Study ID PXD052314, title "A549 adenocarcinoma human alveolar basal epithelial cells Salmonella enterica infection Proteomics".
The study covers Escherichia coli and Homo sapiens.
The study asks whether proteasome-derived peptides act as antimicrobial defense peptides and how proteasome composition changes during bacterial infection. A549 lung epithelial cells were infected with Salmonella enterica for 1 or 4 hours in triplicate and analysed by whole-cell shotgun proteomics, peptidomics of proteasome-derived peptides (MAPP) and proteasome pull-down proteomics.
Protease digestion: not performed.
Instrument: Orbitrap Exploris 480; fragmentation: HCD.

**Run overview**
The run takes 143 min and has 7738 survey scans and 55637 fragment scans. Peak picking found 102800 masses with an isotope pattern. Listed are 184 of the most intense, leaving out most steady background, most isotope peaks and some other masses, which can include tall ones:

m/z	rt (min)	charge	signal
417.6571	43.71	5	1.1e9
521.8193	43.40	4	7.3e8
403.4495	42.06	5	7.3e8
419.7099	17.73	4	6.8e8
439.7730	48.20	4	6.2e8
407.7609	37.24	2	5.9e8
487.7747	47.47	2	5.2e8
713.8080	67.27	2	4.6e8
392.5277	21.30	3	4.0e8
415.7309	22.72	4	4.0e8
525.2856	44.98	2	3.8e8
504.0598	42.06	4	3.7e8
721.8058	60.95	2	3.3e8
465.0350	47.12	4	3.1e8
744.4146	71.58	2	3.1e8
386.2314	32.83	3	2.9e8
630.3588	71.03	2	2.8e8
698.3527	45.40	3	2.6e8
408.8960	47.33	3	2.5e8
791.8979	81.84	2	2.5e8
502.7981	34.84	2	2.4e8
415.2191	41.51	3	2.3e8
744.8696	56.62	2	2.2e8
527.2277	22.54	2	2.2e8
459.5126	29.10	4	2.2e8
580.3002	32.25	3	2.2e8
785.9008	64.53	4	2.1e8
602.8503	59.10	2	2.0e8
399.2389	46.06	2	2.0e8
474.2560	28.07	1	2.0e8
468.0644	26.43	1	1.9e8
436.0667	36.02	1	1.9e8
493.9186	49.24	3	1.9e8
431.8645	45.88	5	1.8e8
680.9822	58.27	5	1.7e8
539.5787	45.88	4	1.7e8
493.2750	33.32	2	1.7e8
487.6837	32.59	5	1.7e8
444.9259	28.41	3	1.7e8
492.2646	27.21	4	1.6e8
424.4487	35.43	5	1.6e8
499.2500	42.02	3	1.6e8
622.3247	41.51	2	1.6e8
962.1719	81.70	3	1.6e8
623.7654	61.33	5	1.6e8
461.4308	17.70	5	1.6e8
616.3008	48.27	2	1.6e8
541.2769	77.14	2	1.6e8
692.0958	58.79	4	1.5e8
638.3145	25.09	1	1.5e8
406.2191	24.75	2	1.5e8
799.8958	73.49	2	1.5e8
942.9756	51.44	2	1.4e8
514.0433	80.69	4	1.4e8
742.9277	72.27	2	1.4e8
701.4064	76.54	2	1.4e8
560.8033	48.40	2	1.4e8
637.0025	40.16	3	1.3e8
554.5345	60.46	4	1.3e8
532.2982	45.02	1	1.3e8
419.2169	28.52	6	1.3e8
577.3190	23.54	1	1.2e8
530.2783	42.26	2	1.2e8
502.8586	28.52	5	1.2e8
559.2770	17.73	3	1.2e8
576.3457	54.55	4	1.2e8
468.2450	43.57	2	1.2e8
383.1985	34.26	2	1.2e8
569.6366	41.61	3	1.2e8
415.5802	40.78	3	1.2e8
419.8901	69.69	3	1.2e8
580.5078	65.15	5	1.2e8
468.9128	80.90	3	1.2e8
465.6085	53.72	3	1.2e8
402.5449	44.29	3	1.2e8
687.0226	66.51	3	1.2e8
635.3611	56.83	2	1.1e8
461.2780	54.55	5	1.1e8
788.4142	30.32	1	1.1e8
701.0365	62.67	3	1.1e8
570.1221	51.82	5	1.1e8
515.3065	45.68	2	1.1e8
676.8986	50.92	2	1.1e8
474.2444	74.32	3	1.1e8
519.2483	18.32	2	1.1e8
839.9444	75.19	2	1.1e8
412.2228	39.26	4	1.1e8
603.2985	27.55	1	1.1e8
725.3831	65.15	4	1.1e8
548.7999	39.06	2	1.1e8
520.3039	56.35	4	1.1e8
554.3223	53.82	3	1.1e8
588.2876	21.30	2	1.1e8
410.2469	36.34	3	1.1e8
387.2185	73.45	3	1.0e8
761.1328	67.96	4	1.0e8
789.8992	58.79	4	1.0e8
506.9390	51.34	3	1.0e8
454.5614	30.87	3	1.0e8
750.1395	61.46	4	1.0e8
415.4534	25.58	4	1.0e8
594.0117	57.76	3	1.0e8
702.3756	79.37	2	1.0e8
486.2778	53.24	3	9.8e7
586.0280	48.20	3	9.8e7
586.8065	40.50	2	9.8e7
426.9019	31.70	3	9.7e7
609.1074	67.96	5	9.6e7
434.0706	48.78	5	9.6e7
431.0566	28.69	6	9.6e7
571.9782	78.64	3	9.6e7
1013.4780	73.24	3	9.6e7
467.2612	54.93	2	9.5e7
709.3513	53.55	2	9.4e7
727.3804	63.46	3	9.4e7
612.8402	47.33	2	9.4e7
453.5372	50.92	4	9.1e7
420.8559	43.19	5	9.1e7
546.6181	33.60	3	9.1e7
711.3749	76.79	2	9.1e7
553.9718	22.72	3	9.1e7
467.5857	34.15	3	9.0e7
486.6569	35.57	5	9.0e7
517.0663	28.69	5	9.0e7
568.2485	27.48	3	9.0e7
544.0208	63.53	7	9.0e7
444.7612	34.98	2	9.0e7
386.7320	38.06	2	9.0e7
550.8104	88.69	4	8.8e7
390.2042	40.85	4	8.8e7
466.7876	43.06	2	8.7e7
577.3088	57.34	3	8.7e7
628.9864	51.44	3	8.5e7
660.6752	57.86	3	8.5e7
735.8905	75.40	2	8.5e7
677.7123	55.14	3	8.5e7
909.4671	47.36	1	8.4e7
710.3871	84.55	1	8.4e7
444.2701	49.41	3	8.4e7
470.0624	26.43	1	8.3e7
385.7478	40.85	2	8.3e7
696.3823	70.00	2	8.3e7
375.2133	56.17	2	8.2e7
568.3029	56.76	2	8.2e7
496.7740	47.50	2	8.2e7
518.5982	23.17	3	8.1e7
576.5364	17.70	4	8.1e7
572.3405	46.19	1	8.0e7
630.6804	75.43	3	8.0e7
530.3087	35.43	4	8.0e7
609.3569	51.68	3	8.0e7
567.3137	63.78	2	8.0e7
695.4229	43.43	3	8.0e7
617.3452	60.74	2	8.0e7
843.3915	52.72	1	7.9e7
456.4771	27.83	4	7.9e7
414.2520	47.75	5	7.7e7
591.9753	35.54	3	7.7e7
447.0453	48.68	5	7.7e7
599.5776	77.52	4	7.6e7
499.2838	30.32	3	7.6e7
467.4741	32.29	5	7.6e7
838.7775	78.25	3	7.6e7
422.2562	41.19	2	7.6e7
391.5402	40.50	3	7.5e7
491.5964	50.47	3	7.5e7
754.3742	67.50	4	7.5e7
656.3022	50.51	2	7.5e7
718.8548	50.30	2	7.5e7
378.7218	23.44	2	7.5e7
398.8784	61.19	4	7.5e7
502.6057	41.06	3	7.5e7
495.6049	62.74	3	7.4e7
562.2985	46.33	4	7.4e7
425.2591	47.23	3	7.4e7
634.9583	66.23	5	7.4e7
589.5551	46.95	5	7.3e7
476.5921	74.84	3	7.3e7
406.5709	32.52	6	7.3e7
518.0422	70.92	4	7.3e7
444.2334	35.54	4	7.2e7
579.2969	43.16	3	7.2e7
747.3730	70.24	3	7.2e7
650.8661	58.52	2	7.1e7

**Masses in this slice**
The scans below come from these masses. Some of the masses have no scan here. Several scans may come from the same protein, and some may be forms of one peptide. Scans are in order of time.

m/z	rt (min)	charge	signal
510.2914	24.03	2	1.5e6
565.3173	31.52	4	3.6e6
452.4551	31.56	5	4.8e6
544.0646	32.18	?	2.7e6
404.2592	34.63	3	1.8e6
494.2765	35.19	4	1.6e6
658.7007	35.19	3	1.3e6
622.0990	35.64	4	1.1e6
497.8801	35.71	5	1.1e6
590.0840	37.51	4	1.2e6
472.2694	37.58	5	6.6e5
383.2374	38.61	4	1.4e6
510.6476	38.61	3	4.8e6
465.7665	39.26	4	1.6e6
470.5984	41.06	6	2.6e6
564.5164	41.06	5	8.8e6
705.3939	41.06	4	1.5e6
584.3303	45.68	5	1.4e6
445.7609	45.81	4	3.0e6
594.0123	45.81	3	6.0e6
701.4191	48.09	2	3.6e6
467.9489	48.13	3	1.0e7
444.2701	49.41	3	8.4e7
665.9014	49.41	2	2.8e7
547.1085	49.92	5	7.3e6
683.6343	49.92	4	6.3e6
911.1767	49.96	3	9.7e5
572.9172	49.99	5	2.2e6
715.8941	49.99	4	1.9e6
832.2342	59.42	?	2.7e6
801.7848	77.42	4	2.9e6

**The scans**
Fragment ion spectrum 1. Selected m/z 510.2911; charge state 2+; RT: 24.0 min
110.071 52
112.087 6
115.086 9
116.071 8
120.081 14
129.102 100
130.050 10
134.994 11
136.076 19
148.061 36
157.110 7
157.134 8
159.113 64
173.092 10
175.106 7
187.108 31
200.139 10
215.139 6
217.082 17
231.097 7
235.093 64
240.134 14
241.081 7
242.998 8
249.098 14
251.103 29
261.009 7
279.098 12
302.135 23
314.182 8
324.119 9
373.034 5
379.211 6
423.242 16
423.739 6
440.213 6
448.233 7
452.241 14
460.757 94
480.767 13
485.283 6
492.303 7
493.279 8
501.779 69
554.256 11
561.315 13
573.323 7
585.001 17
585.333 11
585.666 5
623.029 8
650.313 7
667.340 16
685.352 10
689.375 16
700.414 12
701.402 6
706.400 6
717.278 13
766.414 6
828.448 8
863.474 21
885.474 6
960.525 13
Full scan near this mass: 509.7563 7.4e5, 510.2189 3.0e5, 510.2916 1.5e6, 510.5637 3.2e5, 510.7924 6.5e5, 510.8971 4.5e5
Suggested sequence: RYQLQRGV (confidence 0.99)
Identified fragments: 175.106 -> y2 +GV, 700.414 -> y6, 863.474 -> y7 +Y, 448.233 -> b3 +RYQ, 561.315 -> b4 +L, 689.375 -> b5 +Q, 423.242 -> b6 2+ +R, 314.182 -> y3-NH3, 828.448 -> b6-NH3, 885.474 -> b7-NH3, 501.779 -> precursor-NH3 2+, 112.087 -> Imm-R-NH3, 136.076 -> Imm-Y

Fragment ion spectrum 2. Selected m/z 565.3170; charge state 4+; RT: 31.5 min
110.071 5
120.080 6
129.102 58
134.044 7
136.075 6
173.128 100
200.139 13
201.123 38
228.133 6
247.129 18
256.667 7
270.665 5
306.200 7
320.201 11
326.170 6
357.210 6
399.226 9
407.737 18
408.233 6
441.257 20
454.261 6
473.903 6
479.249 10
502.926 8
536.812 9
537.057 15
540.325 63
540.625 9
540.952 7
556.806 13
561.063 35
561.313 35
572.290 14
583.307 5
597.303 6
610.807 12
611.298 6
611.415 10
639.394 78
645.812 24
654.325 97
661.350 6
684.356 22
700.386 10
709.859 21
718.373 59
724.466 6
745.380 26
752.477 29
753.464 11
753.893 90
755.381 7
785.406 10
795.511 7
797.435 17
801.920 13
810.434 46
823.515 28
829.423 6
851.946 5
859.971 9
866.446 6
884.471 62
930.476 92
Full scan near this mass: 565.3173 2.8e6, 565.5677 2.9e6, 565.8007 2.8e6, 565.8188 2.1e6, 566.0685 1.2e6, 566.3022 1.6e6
Suggested sequence: QRGVVVLAKSYNEQRIRQN (confidence 0.90)
Identified fragments: 407.737 -> y6 2+, 610.807 -> y9 2+ +YNE, 654.325 -> y10 2+ +S, 718.373 -> y11 2+ +K, 479.249 -> y11 3+, 753.893 -> y12 2+ +A, 502.926 -> y12 3+, 810.434 -> y13 2+ +L, 540.625 -> y13 3+, 859.971 -> y14 2+ +V, 441.257 -> b4, 540.325 -> b5 +V, 270.665 -> b5 2+, 639.394 -> b6 +V, 320.201 -> b6 2+, 752.477 -> b7 +L, 823.515 -> b8 +A, 797.435 -> y6-NH3, 399.226 -> y6-NH3 2+, 645.812 -> y10-NH3 2+, 709.859 -> y11-NH3 2+, 745.380 -> y12-NH3 2+, 801.920 -> y13-NH3 2+, 561.063 -> precursor-NH3 4+, 200.139 -> internal-AK, 136.075 -> Imm-Y, 561.313 -> precursor-NH3 4+ iso1
Likely also present: TVTEKPEVID (2+), giving 134.044 -> y1, 201.123 -> b2, 247.129 -> y2, 572.290 -> y5, 700.386 -> y6, 785.406 -> b7, 884.471 -> b8, 930.476 -> y8

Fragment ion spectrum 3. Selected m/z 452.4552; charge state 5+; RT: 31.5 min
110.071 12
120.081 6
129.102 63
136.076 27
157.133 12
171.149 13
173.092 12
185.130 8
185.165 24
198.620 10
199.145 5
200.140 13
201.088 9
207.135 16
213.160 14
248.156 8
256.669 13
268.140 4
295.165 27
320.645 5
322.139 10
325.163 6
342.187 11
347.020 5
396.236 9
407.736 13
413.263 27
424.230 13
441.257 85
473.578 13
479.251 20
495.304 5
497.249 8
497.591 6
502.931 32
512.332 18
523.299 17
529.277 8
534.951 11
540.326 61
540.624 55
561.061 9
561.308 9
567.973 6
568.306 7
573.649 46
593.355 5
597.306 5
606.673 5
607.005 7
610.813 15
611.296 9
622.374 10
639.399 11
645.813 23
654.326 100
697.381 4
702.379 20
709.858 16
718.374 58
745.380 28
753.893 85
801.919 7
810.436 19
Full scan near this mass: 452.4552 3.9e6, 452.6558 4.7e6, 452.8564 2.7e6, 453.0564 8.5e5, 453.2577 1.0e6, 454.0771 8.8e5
The same neutral mass as scan 2, in a different charge state and at about the same time. Recurring here: that scan's y9 2+, y10 2+, y11 2+, y11 3+, y12 2+, y12 3+, y13 2+ and y13 3+.
Suggested sequence: QRGVVVLAKSYNEQRIRQN (confidence 0.99)
Identified fragments: 407.736 -> y6 2+, 529.277 -> y8 2+ +NE, 610.813 -> y9 2+ +Y, 654.326 -> y10 2+ +S, 718.374 -> y11 2+ +K, 479.251 -> y11 3+, 753.893 -> y12 2+ +A, 502.931 -> y12 3+, 810.436 -> y13 2+ +L, 540.624 -> y13 3+, 573.649 -> y14 3+ +V, 606.673 -> y15 3+ +V, 342.187 -> b3 +QRG, 441.257 -> b4 +V, 540.326 -> b5 +V, 639.399 -> b6 +V, 645.813 -> y10-NH3 2+, 709.858 -> y11-NH3 2+, 745.380 -> y12-NH3 2+, 801.919 -> y13-NH3 2+, 268.140 -> b2-NH3, 325.163 -> b3-NH3, 424.230 -> b4-NH3, 523.299 -> b5-NH3, 622.374 -> b6-NH3, 413.263 -> a4, 512.332 -> a5, 157.133 -> internal-LA-CO, 171.149 -> internal-VV-CO, 185.130 -> internal-LA, 185.165 -> internal-VL-CO, 199.145 -> internal-VV, 200.140 -> internal-AK, 213.160 -> internal-VL, 136.076 -> Imm-Y, 607.005 -> y15 3+ iso1

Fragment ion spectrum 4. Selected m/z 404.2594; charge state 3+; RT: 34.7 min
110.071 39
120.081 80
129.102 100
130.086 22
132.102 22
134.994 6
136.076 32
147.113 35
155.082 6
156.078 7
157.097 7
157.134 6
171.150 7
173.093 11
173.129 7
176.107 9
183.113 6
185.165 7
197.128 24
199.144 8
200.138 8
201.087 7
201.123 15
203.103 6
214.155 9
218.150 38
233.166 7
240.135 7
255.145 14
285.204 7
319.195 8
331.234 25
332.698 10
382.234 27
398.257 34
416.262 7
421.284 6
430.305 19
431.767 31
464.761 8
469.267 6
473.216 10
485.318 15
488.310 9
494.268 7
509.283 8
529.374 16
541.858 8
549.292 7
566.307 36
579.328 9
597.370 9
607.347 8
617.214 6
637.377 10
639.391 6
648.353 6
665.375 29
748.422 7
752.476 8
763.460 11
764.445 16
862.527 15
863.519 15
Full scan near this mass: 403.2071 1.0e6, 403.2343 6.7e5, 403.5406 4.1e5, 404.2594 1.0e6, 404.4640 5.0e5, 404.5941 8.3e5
Suggested sequence: QLQRGVVVLAK (confidence 0.99)
Identified fragments: 147.113 -> y1 +K, 218.150 -> y2 +A, 331.234 -> y3 +L, 430.305 -> y4 +V, 529.374 -> y5 +V, 421.284 -> y8 2+ +RGV, 485.318 -> y9 2+ +Q, 541.858 -> y10 2+ +L, 129.102 -> y1-H2O, 130.086 -> y1-NH3, 200.138 -> y2-H2O, 201.123 -> y2-NH3, 509.283 -> b4-NH3, 255.145 -> b4-NH3 2+, 566.307 -> b5-NH3, 665.375 -> b6-NH3, 332.698 -> b6-H2O 2+, 763.460 -> b7-H2O, 764.445 -> b7-NH3, 382.234 -> b7-H2O 2+, 862.527 -> b8-H2O, 863.519 -> b8-NH3, 431.767 -> b8-H2O 2+, 488.310 -> b9-H2O 2+, 214.155 -> a2, 398.257 -> precursor-H2O 3+, 157.097 -> internal-GV, 171.150 -> internal-VV-CO, 199.144 -> internal-VV

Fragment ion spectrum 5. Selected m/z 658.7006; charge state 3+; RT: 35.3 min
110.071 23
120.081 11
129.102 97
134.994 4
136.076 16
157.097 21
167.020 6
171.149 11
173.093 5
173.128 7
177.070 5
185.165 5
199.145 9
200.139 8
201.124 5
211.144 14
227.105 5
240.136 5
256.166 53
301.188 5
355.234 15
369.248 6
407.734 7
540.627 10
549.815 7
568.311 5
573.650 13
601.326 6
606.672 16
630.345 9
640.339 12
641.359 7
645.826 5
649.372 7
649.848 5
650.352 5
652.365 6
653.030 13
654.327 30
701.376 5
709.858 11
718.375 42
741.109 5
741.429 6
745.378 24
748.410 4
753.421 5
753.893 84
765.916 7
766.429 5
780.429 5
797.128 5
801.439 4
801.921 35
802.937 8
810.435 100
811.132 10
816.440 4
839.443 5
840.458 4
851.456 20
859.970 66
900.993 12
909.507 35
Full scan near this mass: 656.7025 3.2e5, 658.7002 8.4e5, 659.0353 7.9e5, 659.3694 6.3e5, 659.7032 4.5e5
Relative to scan 2, the neutral mass is about 284.16 Da lighter. Recurring here: that scan's y6 2+, y10 2+, y11 2+, y12 2+, y13 2+ and y14 2+. Shifted by that mass: that scan's b4 to 157.097 (b2 here), b5 to 256.166 (b3 here), b6 to 355.234 (b4 here).
Suggested sequence: GVVVLAKSYNEQRIRQN (confidence 0.90)
Identified fragments: 407.734 -> y6 2+, 654.327 -> y10 2+, 718.375 -> y11 2+ +K, 753.893 -> y12 2+ +A, 810.435 -> y13 2+ +L, 859.970 -> y14 2+ +V, 573.650 -> y14 3+, 909.507 -> y15 2+ +V, 606.672 -> y15 3+, 157.097 -> b2 +GV, 256.166 -> b3 +V, 355.234 -> b4 +V, 709.858 -> y11-NH3 2+, 745.378 -> y12-NH3 2+, 801.921 -> y13-NH3 2+, 851.456 -> y14-NH3 2+, 900.993 -> y15-NH3 2+, 129.102 -> a2, 653.030 -> precursor-NH3 3+, 171.149 -> internal-VV-CO, 199.145 -> internal-VV, 200.139 -> internal-AK, 136.076 -> Imm-Y

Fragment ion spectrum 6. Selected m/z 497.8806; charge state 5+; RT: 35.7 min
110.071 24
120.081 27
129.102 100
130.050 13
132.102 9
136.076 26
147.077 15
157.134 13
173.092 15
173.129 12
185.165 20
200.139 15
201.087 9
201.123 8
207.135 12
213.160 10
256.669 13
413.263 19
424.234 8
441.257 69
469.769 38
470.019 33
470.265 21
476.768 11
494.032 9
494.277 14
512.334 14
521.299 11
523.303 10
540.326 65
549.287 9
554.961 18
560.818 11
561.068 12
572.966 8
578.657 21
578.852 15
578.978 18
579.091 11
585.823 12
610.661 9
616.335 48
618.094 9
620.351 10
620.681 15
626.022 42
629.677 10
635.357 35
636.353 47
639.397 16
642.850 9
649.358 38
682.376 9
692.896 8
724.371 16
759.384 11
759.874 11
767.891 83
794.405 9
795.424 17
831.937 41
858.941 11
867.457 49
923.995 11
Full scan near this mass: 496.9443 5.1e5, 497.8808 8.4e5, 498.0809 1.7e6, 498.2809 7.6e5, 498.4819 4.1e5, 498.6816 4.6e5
Relative to scan 3, this peptide measures about 227.13 Da heavier. Recurring here: scan 3's b4, b5 and b6. Moved by the same mass, divided by the ion's charge: that scan's y6 2+ to 521.299 (y8 2+ here), y9 2+ to 724.371 (y11 2+ here), y10 2+ to 767.891 (y12 2+ here), y11 2+ to 831.937 (y13 2+ here), y11 3+ to 554.961 (y13 3+ here).
Suggested sequence: QRGVVVLAKSYNEQRIRQNVQ (confidence 0.99)
Identified fragments: 147.077 -> y1 +Q, 521.299 -> y8 2+, 585.823 -> y9 2+ +E, 724.371 -> y11 2+ +YN, 767.891 -> y12 2+ +S, 831.937 -> y13 2+ +K, 554.961 -> y13 3+, 867.457 -> y14 2+ +A, 923.995 -> y15 2+ +L, 616.335 -> y15 3+, 649.358 -> y16 3+ +V, 682.376 -> y17 3+ +V, 441.257 -> b4, 540.326 -> b5 +V, 639.397 -> b6 +V, 130.050 -> y1-NH3, 759.384 -> y12-NH3 2+, 858.941 -> y14-NH3 2+, 424.234 -> b4-NH3, 523.303 -> b5-NH3, 413.263 -> a4, 512.334 -> a5, 494.277 -> precursor-H2O 5+, 185.165 -> internal-VL-CO, 200.139 -> internal-AK, 213.160 -> internal-VL, 136.076 -> Imm-Y

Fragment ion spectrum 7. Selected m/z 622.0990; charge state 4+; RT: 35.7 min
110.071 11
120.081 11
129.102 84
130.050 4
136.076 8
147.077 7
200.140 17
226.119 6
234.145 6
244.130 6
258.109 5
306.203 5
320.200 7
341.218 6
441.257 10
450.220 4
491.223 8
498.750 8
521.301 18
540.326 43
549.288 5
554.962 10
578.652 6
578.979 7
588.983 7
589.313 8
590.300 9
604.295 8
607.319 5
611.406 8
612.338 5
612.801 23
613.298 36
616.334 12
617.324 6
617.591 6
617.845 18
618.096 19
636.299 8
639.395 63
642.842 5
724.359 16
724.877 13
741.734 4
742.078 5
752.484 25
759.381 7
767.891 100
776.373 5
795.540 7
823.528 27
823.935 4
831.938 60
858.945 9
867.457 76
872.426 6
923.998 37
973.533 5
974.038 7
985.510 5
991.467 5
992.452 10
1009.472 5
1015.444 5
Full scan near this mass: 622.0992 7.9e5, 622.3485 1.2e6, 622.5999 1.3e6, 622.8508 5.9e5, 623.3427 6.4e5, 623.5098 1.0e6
The same neutral mass as scan 6, at another charge and at about the same time. Recurring here: scan 6's y1, y8 2+, y12 2+, y13 2+, y13 3+, y14 2+, y15 2+ and y15 3+.
Suggested sequence: QRGVVVLAKSYNEQRIRQNVQ (confidence 0.99)
Identified fragments: 147.077 -> y1 +Q, 521.301 -> y8 2+, 642.842 -> y10 2+ +NE, 767.891 -> y12 2+ +SY, 831.938 -> y13 2+ +K, 554.962 -> y13 3+, 867.457 -> y14 2+ +A, 923.998 -> y15 2+ +L, 616.334 -> y15 3+, 973.533 -> y16 2+ +V, 441.257 -> b4, 540.326 -> b5 +V, 639.395 -> b6 +V, 320.200 -> b6 2+, 752.484 -> b7 +L, 130.050 -> y1-NH3, 759.381 -> y12-NH3 2+, 858.945 -> y14-NH3 2+, 617.591 -> precursor-H2O 4+, 617.845 -> precursor-NH3 4+, 200.140 -> internal-AK, 258.109 -> internal-EQ, 136.076 -> Imm-Y, 618.096 -> precursor-NH3 4+ iso1, 974.038 -> y16 2+ iso1

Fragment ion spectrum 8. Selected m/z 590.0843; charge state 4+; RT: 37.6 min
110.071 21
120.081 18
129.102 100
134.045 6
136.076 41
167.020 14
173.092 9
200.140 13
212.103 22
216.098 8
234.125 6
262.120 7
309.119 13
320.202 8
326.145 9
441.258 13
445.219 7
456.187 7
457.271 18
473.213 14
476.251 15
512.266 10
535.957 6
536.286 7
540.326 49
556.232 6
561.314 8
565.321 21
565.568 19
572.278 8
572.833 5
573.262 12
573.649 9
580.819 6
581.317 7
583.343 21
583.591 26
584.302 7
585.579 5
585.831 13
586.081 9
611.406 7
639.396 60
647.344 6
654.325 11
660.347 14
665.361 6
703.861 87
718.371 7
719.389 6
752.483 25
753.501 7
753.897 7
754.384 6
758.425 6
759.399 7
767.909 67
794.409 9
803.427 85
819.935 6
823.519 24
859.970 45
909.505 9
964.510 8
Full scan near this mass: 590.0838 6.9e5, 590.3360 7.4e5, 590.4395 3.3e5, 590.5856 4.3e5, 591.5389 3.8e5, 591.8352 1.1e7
Compared with scan 3, the neutral mass is about 99.07 Da heavier. The peaks in common include that scan's b4, b5 and b6. Shifted by that mass, divided by the ion's charge: that scan's y6 2+ to 457.271 (y7 2+ here), y9 2+ to 660.347 (y10 2+ here), y10 2+ to 703.861 (y11 2+ here), y11 2+ to 767.909 (y12 2+ here), y12 2+ to 803.427 (y13 2+ here).
Suggested sequence: QRGVVVLAKSYNEQRIRQNV (confidence 0.90)
Identified fragments: 457.271 -> y7 2+, 660.347 -> y10 2+ +YNE, 703.861 -> y11 2+ +S, 767.909 -> y12 2+ +K, 803.427 -> y13 2+ +A, 535.957 -> y13 3+, 859.970 -> y14 2+ +L, 573.649 -> y14 3+, 909.505 -> y15 2+ +V, 441.258 -> b4, 540.326 -> b5 +V, 639.396 -> b6 +V, 320.202 -> b6 2+, 752.483 -> b7 +L, 823.519 -> b8 +A, 759.399 -> y12-NH3 2+, 585.579 -> precursor-H2O 4+, 585.831 -> precursor-NH3 4+, 200.140 -> internal-AK, 136.076 -> Imm-Y, 536.286 -> y13 3+ iso1, 586.081 -> precursor-NH3 4+ iso1

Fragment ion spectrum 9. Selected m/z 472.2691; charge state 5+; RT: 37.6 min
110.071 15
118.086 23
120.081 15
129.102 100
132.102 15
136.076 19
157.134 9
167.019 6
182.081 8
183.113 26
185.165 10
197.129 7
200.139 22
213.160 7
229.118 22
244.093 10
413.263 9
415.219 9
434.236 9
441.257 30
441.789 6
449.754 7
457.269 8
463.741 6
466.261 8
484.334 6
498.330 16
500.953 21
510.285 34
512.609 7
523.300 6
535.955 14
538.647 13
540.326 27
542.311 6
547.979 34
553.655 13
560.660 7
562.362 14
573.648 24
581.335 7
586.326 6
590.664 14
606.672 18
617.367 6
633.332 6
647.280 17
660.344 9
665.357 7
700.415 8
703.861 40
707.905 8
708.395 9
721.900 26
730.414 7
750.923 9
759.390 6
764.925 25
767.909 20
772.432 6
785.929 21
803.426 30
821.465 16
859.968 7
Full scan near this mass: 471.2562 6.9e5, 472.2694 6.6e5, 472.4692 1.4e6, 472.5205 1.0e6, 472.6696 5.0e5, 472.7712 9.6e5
Same neutral mass as scan 8, at another charge and at about the same time. The peaks in common include scan 8's y7 2+, y10 2+, y11 2+, y12 2+, y13 2+, y13 3+, y14 2+ and y14 3+.
Suggested sequence: QRGVVVLAKSYNEQRIRQNV (confidence 0.90)
Identified fragments: 118.086 -> y1 +V, 457.269 -> y7 2+, 660.344 -> y10 2+ +YNE, 703.861 -> y11 2+ +S, 767.909 -> y12 2+ +K, 803.426 -> y13 2+ +A, 535.955 -> y13 3+, 859.968 -> y14 2+ +L, 573.648 -> y14 3+, 606.672 -> y15 3+ +V, 441.257 -> b4, 540.326 -> b5 +V, 759.390 -> y12-NH3 2+, 523.300 -> b5-NH3, 413.263 -> a4, 136.076 -> Imm-Y

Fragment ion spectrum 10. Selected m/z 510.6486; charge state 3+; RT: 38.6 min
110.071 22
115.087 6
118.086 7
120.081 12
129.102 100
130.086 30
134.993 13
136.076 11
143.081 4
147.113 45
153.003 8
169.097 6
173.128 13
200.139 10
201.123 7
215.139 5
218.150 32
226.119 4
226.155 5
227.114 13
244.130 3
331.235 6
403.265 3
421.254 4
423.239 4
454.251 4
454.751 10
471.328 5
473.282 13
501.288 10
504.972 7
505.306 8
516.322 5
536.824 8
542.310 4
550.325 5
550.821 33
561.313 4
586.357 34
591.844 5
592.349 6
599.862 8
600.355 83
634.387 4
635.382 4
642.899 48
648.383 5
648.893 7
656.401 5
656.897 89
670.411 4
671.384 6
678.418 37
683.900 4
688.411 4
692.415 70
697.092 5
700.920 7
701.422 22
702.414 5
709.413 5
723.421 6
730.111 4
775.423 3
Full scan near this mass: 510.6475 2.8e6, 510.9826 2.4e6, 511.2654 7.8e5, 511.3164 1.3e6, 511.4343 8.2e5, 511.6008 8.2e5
Relative to scan 4, the neutral mass is about 319.17 Da heavier. The peaks in common include scan 4's y1, y2 and y3.
Suggested sequence: RYQLQRGVVVLAK (confidence 0.99)
Identified fragments: 147.113 -> y1 +K, 218.150 -> y2 +A, 331.235 -> y3 +L, 561.313 -> b4, 423.239 -> b6 2+ +QR, 501.288 -> b8 2+ +GV, 550.821 -> b9 2+ +V, 600.355 -> b10 2+ +V, 656.897 -> b11 2+ +L, 692.415 -> b12 2+ +A, 129.102 -> y1-H2O, 130.086 -> y1-NH3, 200.139 -> y2-H2O, 201.123 -> y2-NH3, 542.310 -> b9-NH3 2+, 591.844 -> b10-NH3 2+, 648.383 -> b11-NH3 2+, 683.900 -> b12-NH3 2+, 504.972 -> precursor-NH3 3+, 136.076 -> Imm-Y, 505.306 -> precursor-NH3 3+ iso1, 592.349 -> b10-NH3 2+ iso1

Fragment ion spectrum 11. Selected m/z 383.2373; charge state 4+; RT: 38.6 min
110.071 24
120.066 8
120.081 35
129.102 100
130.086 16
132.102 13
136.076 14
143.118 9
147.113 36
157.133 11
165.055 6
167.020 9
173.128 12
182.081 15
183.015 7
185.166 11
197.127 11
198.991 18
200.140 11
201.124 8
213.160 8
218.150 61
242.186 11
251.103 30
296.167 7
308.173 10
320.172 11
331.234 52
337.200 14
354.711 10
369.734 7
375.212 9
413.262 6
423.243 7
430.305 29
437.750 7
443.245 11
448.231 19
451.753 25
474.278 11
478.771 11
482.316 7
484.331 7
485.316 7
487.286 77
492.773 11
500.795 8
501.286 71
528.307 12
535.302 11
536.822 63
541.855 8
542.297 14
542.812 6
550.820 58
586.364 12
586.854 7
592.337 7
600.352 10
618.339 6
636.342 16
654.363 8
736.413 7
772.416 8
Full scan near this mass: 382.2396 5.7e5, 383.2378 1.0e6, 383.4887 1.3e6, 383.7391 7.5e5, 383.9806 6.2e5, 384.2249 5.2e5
Same neutral mass as scan 10, in a different charge state and at about the same time. Shared peaks include that scan's b6 2+, b8 2+, b9 2+, b10 2+, y1, y2 and y3.
Suggested sequence: RYQLQRGVVVLAK (confidence 0.99)
Identified fragments: 147.113 -> y1 +K, 218.150 -> y2 +A, 331.234 -> y3 +L, 430.305 -> y4 +V, 485.316 -> y9 2+, 541.855 -> y10 2+ +L, 320.172 -> b2 +RY, 448.231 -> b3 +Q, 423.243 -> b6 2+ +LQR, 451.753 -> b7 2+ +G, 501.286 -> b8 2+ +V, 550.820 -> b9 2+ +V, 600.352 -> b10 2+ +V, 129.102 -> y1-H2O, 130.086 -> y1-NH3, 200.140 -> y2-H2O, 201.124 -> y2-NH3, 443.245 -> b7-NH3 2+, 492.773 -> b8-NH3 2+, 185.166 -> internal-VL-CO, 213.160 -> internal-VL, 136.076 -> Imm-Y

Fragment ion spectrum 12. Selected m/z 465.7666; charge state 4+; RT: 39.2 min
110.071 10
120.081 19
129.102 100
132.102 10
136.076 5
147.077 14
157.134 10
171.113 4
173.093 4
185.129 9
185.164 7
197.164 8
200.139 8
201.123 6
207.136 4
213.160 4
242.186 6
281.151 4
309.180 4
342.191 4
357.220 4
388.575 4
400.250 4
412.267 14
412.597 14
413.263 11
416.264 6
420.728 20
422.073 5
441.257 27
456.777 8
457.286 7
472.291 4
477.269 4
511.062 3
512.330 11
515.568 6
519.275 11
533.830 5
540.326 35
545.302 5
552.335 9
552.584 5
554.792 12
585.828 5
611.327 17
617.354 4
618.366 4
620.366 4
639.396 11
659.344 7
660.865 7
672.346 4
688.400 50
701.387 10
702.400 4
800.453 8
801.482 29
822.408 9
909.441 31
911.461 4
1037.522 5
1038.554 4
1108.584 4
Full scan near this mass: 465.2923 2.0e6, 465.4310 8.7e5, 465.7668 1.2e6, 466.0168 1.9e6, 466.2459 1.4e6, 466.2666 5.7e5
Compared with scan 2, the neutral mass is about 398.20 Da lighter. Recurring here: that scan's b4, b5 and b6. Shifted by that mass, divided by the ion's charge: that scan's y11 2+ to 519.275 (y8 2+ here), y12 2+ to 554.792 (y9 2+ here), y13 2+ to 611.327 (y10 2+ here), y14 2+ to 660.865 (y11 2+ here).
Suggested sequence: QRGVVVLAKSYNEQRI (confidence 0.99)
Identified fragments: 132.102 -> y1 +I, 416.264 -> y3 +QR, 545.302 -> y4 +E, 659.344 -> y5 +N, 822.408 -> y6 +Y, 909.441 -> y7 +S, 1037.522 -> y8 +K, 519.275 -> y8 2+, 1108.584 -> y9 +A, 554.792 -> y9 2+, 611.327 -> y10 2+ +L, 660.865 -> y11 2+ +V, 342.191 -> b3 +QRG, 441.257 -> b4 +V, 540.326 -> b5 +V, 639.396 -> b6 +V, 412.267 -> b8 2+ +LA, 701.387 -> y12-H2O 2+, 413.263 -> a4, 512.330 -> a5, 136.076 -> Imm-Y

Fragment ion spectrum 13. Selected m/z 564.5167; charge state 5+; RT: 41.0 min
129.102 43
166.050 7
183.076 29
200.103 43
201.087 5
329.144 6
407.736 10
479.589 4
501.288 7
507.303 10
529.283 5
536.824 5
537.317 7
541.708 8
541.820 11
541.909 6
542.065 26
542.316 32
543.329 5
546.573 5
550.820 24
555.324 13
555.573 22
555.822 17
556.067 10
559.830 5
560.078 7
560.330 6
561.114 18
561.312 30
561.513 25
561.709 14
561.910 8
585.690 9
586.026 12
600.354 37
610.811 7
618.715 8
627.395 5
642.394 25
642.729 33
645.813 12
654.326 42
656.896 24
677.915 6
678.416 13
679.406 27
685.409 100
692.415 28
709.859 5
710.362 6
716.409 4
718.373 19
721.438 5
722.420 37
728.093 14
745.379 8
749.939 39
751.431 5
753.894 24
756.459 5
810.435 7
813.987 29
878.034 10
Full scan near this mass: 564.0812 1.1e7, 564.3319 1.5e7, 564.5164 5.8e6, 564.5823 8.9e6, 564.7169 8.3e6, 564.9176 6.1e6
Relative to scan 3, this peptide measures about 560.31 Da heavier. Shared peaks include scan 3's y6 2+, y8 2+, y9 2+, y10 2+, y11 2+, y12 2+ and y13 2+.
Suggested sequence: RYQLQRGVVVLAKSYNEQRIRQN (confidence 0.90)
Identified fragments: 407.736 -> y6 2+, 529.283 -> y8 2+ +NE, 610.811 -> y9 2+ +Y, 654.326 -> y10 2+ +S, 718.373 -> y11 2+ +K, 753.894 -> y12 2+ +A, 810.435 -> y13 2+ +L, 561.312 -> b4, 501.288 -> b8 2+, 550.820 -> b9 2+ +V, 600.354 -> b10 2+ +V, 656.896 -> b11 2+ +L, 692.415 -> b12 2+ +A, 756.459 -> b13 2+ +K, 645.813 -> y10-NH3 2+, 709.859 -> y11-NH3 2+, 745.379 -> y12-NH3 2+, 541.820 -> b9-H2O 2+, 561.114 -> precursor-NH3 5+, 710.362 -> y11-NH3 2+ iso1

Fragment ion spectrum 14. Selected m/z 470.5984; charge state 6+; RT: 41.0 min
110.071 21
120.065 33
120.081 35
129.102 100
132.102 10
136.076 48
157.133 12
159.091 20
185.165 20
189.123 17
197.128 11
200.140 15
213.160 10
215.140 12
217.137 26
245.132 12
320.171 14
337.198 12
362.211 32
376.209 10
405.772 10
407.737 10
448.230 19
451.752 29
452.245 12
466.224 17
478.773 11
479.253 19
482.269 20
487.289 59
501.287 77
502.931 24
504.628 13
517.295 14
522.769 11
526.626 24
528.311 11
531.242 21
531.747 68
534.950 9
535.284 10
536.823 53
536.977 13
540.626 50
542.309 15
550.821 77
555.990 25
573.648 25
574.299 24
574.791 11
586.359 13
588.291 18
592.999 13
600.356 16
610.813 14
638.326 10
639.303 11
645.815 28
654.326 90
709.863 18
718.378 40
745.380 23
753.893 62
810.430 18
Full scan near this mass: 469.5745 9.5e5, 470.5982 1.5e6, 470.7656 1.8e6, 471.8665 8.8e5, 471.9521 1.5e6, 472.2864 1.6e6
The same neutral mass as scan 13, in a different charge state and at about the same time. The peaks in common include that scan's b9 2+, b10 2+, y6 2+, y9 2+, y10 2+, y11 2+, y12 2+ and y13 2+.
Suggested sequence: RYQLQRGVVVLAKSYNEQRIRQN (confidence 0.99)
Identified fragments: 407.737 -> y6 2+, 610.813 -> y9 2+ +YNE, 654.326 -> y10 2+ +S, 718.378 -> y11 2+ +K, 479.253 -> y11 3+, 753.893 -> y12 2+ +A, 502.931 -> y12 3+, 810.430 -> y13 2+ +L, 540.626 -> y13 3+, 573.648 -> y14 3+ +V, 320.171 -> b2 +RY, 448.230 -> b3 +Q, 451.752 -> b7 2+, 501.287 -> b8 2+ +V, 550.821 -> b9 2+ +V, 600.356 -> b10 2+ +V, 645.815 -> y10-NH3 2+, 709.863 -> y11-NH3 2+, 745.380 -> y12-NH3 2+, 542.309 -> b9-NH3 2+, 185.165 -> internal-VL-CO, 200.140 -> internal-AK, 213.160 -> internal-VL, 136.076 -> Imm-Y

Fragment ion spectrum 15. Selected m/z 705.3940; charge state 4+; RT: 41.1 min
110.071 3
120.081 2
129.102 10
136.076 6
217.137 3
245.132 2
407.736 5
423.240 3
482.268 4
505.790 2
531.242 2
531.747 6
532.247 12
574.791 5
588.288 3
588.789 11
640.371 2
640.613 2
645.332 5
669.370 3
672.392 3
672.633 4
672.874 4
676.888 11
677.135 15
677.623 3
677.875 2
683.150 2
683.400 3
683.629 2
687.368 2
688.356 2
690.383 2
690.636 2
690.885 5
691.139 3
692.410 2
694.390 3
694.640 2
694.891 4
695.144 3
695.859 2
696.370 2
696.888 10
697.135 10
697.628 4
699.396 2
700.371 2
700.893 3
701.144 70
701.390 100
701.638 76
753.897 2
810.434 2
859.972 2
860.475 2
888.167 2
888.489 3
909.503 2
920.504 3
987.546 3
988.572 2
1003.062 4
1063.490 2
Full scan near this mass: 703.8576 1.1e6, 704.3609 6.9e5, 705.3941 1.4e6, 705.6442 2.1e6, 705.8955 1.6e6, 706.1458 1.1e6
Same neutral mass as scan 14, in a different charge state and at about the same time. Shared peaks include that scan's y6 2+, y12 2+ and y13 2+.
Suggested sequence: RYQLQRGVVVLAKSYNEQRIRQN (confidence 0.90)
Identified fragments: 407.736 -> y6 2+, 753.897 -> y12 2+, 810.434 -> y13 2+ +L, 859.972 -> y14 2+ +V, 909.503 -> y15 2+ +V, 987.546 -> y17 2+ +GV, 888.167 -> y22 3+, 423.240 -> b6 2+, 692.410 -> b12 2+, 1003.062 -> b17 2+, 669.370 -> y5-NH3, 645.332 -> y10-H2O 2+, 683.400 -> b12-H2O 2+, 700.893 -> precursor-H2O 4+, 701.144 -> precursor-NH3 4+, 136.076 -> Imm-Y, 701.390 -> precursor-NH3 4+ iso1, 701.638 -> precursor-NH3 4+ iso2, 860.475 -> y14 2+ iso1

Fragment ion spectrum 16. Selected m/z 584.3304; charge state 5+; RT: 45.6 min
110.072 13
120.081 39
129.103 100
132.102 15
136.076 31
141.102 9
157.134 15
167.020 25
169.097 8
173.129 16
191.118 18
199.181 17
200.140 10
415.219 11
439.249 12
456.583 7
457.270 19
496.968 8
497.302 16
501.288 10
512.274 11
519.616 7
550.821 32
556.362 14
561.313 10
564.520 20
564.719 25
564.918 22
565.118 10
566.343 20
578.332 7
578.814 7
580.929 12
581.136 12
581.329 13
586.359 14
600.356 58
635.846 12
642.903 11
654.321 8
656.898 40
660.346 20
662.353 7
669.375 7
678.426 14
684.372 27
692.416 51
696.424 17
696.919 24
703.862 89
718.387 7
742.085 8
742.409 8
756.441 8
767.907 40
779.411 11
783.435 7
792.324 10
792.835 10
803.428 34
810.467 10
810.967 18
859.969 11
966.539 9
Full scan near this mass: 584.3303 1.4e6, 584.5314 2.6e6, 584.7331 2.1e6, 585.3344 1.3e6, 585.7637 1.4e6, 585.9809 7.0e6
Relative to scan 13, this peptide measures about 99.07 Da heavier. Recurring here: scan 13's b4, b8 2+, b9 2+, b10 2+, b11 2+ and b12 2+. Moved by the same mass, divided by the ion's charge: that scan's y6 2+ to 457.270 (y7 2+ here), y8 2+ to 578.814 (y9 2+ here), y9 2+ to 660.346 (y10 2+ here), y10 2+ to 703.862 (y11 2+ here), y11 2+ to 767.907 (y12 2+ here).
Suggested sequence: RYQLQRGVVVLAKSYNEQRIRQNV (confidence 0.90)
Identified fragments: 457.270 -> y7 2+, 578.814 -> y9 2+ +NE, 660.346 -> y10 2+ +Y, 703.862 -> y11 2+ +S, 767.907 -> y12 2+ +K, 512.274 -> y12 3+, 803.428 -> y13 2+ +A, 859.969 -> y14 2+ +L, 561.313 -> b4, 501.288 -> b8 2+, 550.821 -> b9 2+ +V, 600.356 -> b10 2+ +V, 656.898 -> b11 2+ +L, 692.416 -> b12 2+ +A, 580.929 -> precursor-NH3 5+, 136.076 -> Imm-Y

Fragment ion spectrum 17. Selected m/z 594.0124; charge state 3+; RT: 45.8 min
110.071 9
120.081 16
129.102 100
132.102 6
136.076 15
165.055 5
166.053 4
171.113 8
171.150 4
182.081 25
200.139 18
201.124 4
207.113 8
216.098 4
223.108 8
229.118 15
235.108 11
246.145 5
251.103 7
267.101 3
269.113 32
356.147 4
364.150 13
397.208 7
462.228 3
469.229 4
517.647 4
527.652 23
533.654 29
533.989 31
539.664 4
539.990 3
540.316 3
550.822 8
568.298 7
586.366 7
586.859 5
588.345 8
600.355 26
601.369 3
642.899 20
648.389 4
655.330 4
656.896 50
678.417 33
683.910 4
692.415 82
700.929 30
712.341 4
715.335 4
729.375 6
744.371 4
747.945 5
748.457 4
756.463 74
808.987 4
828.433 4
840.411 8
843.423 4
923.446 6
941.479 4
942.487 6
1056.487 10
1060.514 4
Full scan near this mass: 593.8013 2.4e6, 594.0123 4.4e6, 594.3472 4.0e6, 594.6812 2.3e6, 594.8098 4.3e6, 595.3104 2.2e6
Against scan 10, the neutral mass is about 250.09 Da heavier. Recurring here: that scan's b9 2+, b10 2+, b11 2+ and b12 2+. Shifted by that mass: scan 10's y1 to 397.208 (y3 here).
Suggested sequence: RYQLQRGVVVLAKSY (confidence 0.90)
Identified fragments: 182.081 -> y1 +Y, 269.113 -> y2 +S, 397.208 -> y3 +K, 550.822 -> b9 2+, 600.355 -> b10 2+ +V, 656.896 -> b11 2+ +L, 692.415 -> b12 2+ +A, 756.463 -> b13 2+ +K, 251.103 -> y2-H2O, 648.389 -> b11-NH3 2+, 747.945 -> b13-NH3 2+, 136.076 -> Imm-Y

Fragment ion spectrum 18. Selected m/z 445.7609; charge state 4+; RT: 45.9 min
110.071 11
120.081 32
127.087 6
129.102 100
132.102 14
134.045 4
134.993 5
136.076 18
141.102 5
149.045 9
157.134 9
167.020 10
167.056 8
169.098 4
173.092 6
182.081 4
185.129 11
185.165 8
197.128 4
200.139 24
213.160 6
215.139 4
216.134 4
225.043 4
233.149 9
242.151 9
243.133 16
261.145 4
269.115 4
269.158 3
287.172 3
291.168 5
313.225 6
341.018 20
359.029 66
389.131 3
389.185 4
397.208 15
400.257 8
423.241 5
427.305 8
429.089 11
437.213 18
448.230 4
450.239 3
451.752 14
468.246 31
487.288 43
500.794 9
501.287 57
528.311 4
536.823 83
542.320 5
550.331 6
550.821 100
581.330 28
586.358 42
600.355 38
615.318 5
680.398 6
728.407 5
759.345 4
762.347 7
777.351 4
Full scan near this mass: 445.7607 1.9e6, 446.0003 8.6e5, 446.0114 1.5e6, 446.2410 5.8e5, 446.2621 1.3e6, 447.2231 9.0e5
Same neutral mass as scan 17, in a different charge state and at about the same time. The peaks in common include that scan's b9 2+, b10 2+, y1, y2 and y3.
Suggested sequence: RYQLQRGVVVLAKSY (confidence 0.99)
Identified fragments: 182.081 -> y1 +Y, 269.115 -> y2 +S, 397.208 -> y3 +K, 468.246 -> y4 +A, 581.330 -> y5 +L, 291.168 -> y5 2+, 680.398 -> y6 +V, 448.230 -> b3 +RYQ, 423.241 -> b6 2+ +LQR, 451.752 -> b7 2+ +G, 501.287 -> b8 2+ +V, 550.821 -> b9 2+ +V, 600.355 -> b10 2+ +V, 450.239 -> y4-H2O, 287.172 -> internal-AKS, 313.225 -> internal-LAK, 400.257 -> internal-LAKS, 136.076 -> Imm-Y

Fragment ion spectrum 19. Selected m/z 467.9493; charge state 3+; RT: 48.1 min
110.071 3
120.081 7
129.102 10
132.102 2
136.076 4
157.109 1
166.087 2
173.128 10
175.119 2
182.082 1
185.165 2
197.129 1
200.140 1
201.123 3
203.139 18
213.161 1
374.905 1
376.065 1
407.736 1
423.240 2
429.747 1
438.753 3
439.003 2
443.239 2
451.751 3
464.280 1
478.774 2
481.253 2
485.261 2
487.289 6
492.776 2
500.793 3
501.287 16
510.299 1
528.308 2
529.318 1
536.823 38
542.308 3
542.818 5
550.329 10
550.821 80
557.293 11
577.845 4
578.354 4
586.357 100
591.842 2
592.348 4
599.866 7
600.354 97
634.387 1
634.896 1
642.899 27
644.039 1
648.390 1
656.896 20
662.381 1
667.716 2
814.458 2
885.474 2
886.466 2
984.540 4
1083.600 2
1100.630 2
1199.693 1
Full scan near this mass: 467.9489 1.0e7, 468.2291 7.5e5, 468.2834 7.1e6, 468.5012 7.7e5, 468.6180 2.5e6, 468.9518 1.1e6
Against scan 11, this peptide measures about 128.09 Da lighter. Recurring here: scan 11's b6 2+, b7 2+, b8 2+, b9 2+ and b10 2+. Moved by the same mass: that scan's y3 to 203.139 (y2 here).
Suggested sequence: RYQLQRGVVVLA (confidence 0.99)
Identified fragments: 203.139 -> y2 +LA, 423.240 -> b6 2+, 451.751 -> b7 2+ +G, 501.287 -> b8 2+ +V, 1100.630 -> b9 +V, 550.821 -> b9 2+, 1199.693 -> b10 +V, 600.354 -> b10 2+, 656.896 -> b11 2+ +L, 885.474 -> b7-NH3, 443.239 -> b7-NH3 2+, 984.540 -> b8-NH3, 492.776 -> b8-NH3 2+, 1083.600 -> b9-NH3, 542.308 -> b9-NH3 2+, 591.842 -> b10-NH3 2+, 185.165 -> internal-VL-CO, 213.161 -> internal-VL, 136.076 -> Imm-Y

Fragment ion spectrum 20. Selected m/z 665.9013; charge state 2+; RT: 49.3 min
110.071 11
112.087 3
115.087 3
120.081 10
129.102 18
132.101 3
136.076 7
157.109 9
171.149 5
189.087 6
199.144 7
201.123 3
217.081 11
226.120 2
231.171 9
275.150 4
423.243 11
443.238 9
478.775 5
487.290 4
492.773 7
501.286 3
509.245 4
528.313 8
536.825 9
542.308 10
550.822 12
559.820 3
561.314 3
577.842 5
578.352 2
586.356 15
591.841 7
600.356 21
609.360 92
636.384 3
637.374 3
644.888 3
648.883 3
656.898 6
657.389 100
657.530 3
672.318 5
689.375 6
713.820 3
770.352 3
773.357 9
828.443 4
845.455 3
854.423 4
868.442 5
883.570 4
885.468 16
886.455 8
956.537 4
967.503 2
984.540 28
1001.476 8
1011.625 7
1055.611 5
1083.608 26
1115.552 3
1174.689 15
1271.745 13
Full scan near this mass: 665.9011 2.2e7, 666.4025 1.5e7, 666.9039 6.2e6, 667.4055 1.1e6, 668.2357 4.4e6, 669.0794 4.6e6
Against scan 19, this peptide measures about 71.04 Da lighter. Shared peaks include that scan's b6 2+, b8 2+, b9 2+ and b10 2+. Shifted by that mass: that scan's y2 to 132.101 (y1 here).
Suggested sequence: RYQLQRGVVVL (confidence 0.99)
Identified fragments: 132.101 -> y1 +L, 231.171 -> y2 +V, 883.570 -> y8, 1011.625 -> y9 +Q, 1174.689 -> y10 +Y, 561.314 -> b4, 689.375 -> b5 +Q, 423.243 -> b6 2+ +R, 501.286 -> b8 2+ +GV, 550.822 -> b9 2+ +V, 600.356 -> b10 2+ +V, 828.443 -> b6-NH3, 885.468 -> b7-NH3, 443.238 -> b7-NH3 2+, 984.540 -> b8-NH3, 492.773 -> b8-NH3 2+, 1083.608 -> b9-NH3, 542.308 -> b9-NH3 2+, 591.841 -> b10-NH3 2+, 656.898 -> precursor-H2O 2+, 657.389 -> precursor-NH3 2+, 171.149 -> internal-VV-CO, 199.144 -> internal-VV, 112.087 -> Imm-R-NH3, 136.076 -> Imm-Y

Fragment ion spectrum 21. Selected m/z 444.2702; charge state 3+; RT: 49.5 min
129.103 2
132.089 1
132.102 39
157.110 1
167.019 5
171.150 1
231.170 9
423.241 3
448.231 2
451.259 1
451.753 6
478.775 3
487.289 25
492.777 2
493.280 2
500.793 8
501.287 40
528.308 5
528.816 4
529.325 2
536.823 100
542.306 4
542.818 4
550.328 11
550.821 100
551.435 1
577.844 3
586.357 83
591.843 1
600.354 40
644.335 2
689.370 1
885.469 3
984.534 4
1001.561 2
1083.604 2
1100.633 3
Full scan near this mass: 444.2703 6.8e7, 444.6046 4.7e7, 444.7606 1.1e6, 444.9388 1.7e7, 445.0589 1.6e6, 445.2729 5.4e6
Same neutral mass as scan 20, at another charge and at about the same time. The peaks in common include that scan's b5, b6 2+, b8 2+, b9 2+, b10 2+, y1 and y2.
Suggested sequence: RYQLQRGVVVL (confidence 0.99)
Identified fragments: 132.102 -> y1 +L, 231.170 -> y2 +V, 448.231 -> b3 +RYQ, 689.370 -> b5 +LQ, 423.241 -> b6 2+ +R, 451.753 -> b7 2+ +G, 1001.561 -> b8 +V, 501.287 -> b8 2+, 1100.633 -> b9 +V, 550.821 -> b9 2+, 600.354 -> b10 2+ +V, 885.469 -> b7-NH3, 984.534 -> b8-NH3, 492.777 -> b8-NH3 2+, 1083.604 -> b9-NH3, 542.306 -> b9-NH3 2+, 591.843 -> b10-NH3 2+, 493.280 -> b8-NH3 2+ iso1

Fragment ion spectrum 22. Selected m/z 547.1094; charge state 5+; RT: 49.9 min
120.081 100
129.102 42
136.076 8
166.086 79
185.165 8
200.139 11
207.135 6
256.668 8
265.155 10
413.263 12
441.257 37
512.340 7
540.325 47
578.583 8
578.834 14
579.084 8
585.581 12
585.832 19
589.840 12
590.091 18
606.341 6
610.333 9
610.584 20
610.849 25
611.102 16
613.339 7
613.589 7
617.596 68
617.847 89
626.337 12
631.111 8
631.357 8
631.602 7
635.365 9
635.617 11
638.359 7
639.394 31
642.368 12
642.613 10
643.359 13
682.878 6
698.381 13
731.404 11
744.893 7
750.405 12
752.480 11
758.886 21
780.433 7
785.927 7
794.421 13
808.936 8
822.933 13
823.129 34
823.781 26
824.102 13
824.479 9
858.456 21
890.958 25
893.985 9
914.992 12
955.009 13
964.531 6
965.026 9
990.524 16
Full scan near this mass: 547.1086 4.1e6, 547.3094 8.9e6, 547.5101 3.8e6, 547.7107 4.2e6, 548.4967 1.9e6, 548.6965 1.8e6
Compared with scan 7, this peptide measures about 246.14 Da heavier. The peaks in common include that scan's b4, b5, b6 and b7. Moved by the same mass, divided by the ion's charge: scan 7's y12 2+ to 890.958 (y14 2+ here), y13 2+ to 955.009 (y15 2+ here), y14 2+ to 990.524 (y16 2+ here), y15 3+ to 698.381 (y17 3+ here).
Suggested sequence: QRGVVVLAKSYNEQRIRQNVQVF (confidence 0.90)
Identified fragments: 166.086 -> y1 +F, 265.155 -> y2 +V, 890.958 -> y14 2+, 955.009 -> y15 2+ +K, 990.524 -> y16 2+ +A, 698.381 -> y17 3+ +L, 731.404 -> y18 3+ +V, 441.257 -> b4, 540.325 -> b5 +V, 639.394 -> b6 +V, 752.480 -> b7 +L, 780.433 -> b20 3+, 823.129 -> b21 3+ +Q, 413.263 -> a4, 120.081 -> Imm-F, 136.076 -> Imm-Y

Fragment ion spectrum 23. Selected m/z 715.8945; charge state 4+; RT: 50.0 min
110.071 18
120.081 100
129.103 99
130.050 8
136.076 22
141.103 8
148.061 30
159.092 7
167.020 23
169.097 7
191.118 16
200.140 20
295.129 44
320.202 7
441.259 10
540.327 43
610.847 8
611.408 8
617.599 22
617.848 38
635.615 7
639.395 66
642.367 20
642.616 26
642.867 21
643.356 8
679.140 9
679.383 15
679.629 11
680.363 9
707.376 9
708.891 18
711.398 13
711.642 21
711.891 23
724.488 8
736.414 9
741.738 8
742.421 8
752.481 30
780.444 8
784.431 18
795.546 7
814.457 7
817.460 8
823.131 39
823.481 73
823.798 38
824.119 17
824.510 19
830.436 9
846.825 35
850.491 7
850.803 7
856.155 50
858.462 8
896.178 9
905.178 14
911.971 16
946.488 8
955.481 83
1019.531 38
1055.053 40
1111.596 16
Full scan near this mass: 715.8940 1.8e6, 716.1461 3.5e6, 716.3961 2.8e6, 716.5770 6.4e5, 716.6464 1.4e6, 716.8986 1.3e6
Relative to scan 22, the neutral mass is about 129.04 Da heavier. Recurring here: scan 22's b4, b5, b6, b7, b20 3+ and b21 3+. Shifted by that mass, divided by the ion's charge: scan 22's y1 to 295.129 (y2 here), y14 2+ to 955.481 (y15 2+ here), y16 2+ to 1055.053 (y17 2+ here).
Suggested sequence: QRGVVVLAKSYNEQRIRQNVQVFE (confidence 0.99)
Identified fragments: 148.061 -> y1 +E, 295.129 -> y2 +F, 1019.531 -> y8, 708.891 -> y11 2+ +QRI, 830.436 -> y13 2+ +NE, 911.971 -> y14 2+ +Y, 955.481 -> y15 2+ +S, 1055.053 -> y17 2+ +AK, 1111.596 -> y18 2+ +L, 441.259 -> b4, 540.327 -> b5 +V, 639.395 -> b6 +V, 320.202 -> b6 2+, 752.481 -> b7 +L, 780.444 -> b20 3+, 823.131 -> b21 3+ +Q, 856.155 -> b22 3+ +V, 905.178 -> b23 3+ +F, 130.050 -> y1-H2O, 946.488 -> y15-H2O 2+, 724.488 -> a7, 711.398 -> precursor-H2O 4+, 711.642 -> precursor-NH3 4+, 200.140 -> internal-AK, 120.081 -> Imm-F, 136.076 -> Imm-Y, 711.891 -> precursor-NH3 4+ iso1

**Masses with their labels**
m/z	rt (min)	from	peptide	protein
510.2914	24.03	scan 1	RYQLQRGV	AKR1C1 (or a close relative)
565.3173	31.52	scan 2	QRGVVVLAKSYNEQRIRQN	AKR1C1 (or a close relative)
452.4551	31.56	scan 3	QRGVVVLAKSYNEQRIRQN	AKR1C1 (or a close relative)
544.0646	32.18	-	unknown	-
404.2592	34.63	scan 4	QLQRGVVVLAK	AKR1C1 (or a close relative)
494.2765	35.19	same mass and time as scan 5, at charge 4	GVVVLAKSYNEQRIRQN	AKR1C1 (or a close relative)
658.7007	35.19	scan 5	GVVVLAKSYNEQRIRQN	AKR1C1 (or a close relative)
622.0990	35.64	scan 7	QRGVVVLAKSYNEQRIRQNVQ	AKR1C1 (or a close relative)
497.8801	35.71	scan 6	QRGVVVLAKSYNEQRIRQNVQ	AKR1C1 (or a close relative)
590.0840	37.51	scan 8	QRGVVVLAKSYNEQRIRQNV	AKR1C1 (or a close relative)
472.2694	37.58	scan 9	QRGVVVLAKSYNEQRIRQNV	AKR1C1 (or a close relative)
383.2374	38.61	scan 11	RYQLQRGVVVLAK	AKR1C1 (or a close relative)
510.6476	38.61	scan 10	RYQLQRGVVVLAK	AKR1C1 (or a close relative)
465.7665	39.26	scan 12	QRGVVVLAKSYNEQRI	AKR1C1 (or a close relative)
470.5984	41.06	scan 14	RYQLQRGVVVLAKSYNEQRIRQN	AKR1C1 (or a close relative)
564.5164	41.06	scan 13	RYQLQRGVVVLAKSYNEQRIRQN	AKR1C1 (or a close relative)
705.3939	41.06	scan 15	RYQLQRGVVVLAKSYNEQRIRQN	AKR1C1 (or a close relative)
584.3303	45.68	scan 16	RYQLQRGVVVLAKSYNEQRIRQNV	AKR1C1 (or a close relative)
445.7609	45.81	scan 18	RYQLQRGVVVLAKSY	AKR1C1 (or a close relative)
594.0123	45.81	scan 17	RYQLQRGVVVLAKSY	AKR1C1 (or a close relative)
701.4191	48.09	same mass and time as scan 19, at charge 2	RYQLQRGVVVLA	AKR1C1 (or a close relative)
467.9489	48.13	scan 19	RYQLQRGVVVLA	AKR1C1 (or a close relative)
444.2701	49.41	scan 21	RYQLQRGVVVL	AKR1C1 (or a close relative)
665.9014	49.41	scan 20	RYQLQRGVVVL	AKR1C1 (or a close relative)
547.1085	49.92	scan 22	QRGVVVLAKSYNEQRIRQNVQVF	AKR1C1 (or a close relative)
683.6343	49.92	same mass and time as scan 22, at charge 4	QRGVVVLAKSYNEQRIRQNVQVF	AKR1C1 (or a close relative)
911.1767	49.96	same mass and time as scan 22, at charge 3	QRGVVVLAKSYNEQRIRQNVQVF	AKR1C1 (or a close relative)
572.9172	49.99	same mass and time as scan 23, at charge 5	QRGVVVLAKSYNEQRIRQNVQVFE	AKR1C1 (or a close relative)
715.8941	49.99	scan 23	QRGVVVLAKSYNEQRIRQNVQVFE	AKR1C1 (or a close relative)
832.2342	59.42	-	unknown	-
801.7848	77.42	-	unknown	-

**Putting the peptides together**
- Scans 1, 2, 3, 4, 5, 6, 7, 8, 9, 10, 11, 12, 13, 14, 15, 16, 17, 18, 19, 20, 21, 22 and 23: 15 peptides of Aldo-keto reductase family 1 member C1 (AKR1C1, Q04828). These scans cover residues 258-285 of its 323 residues. Each could also come from a close relative.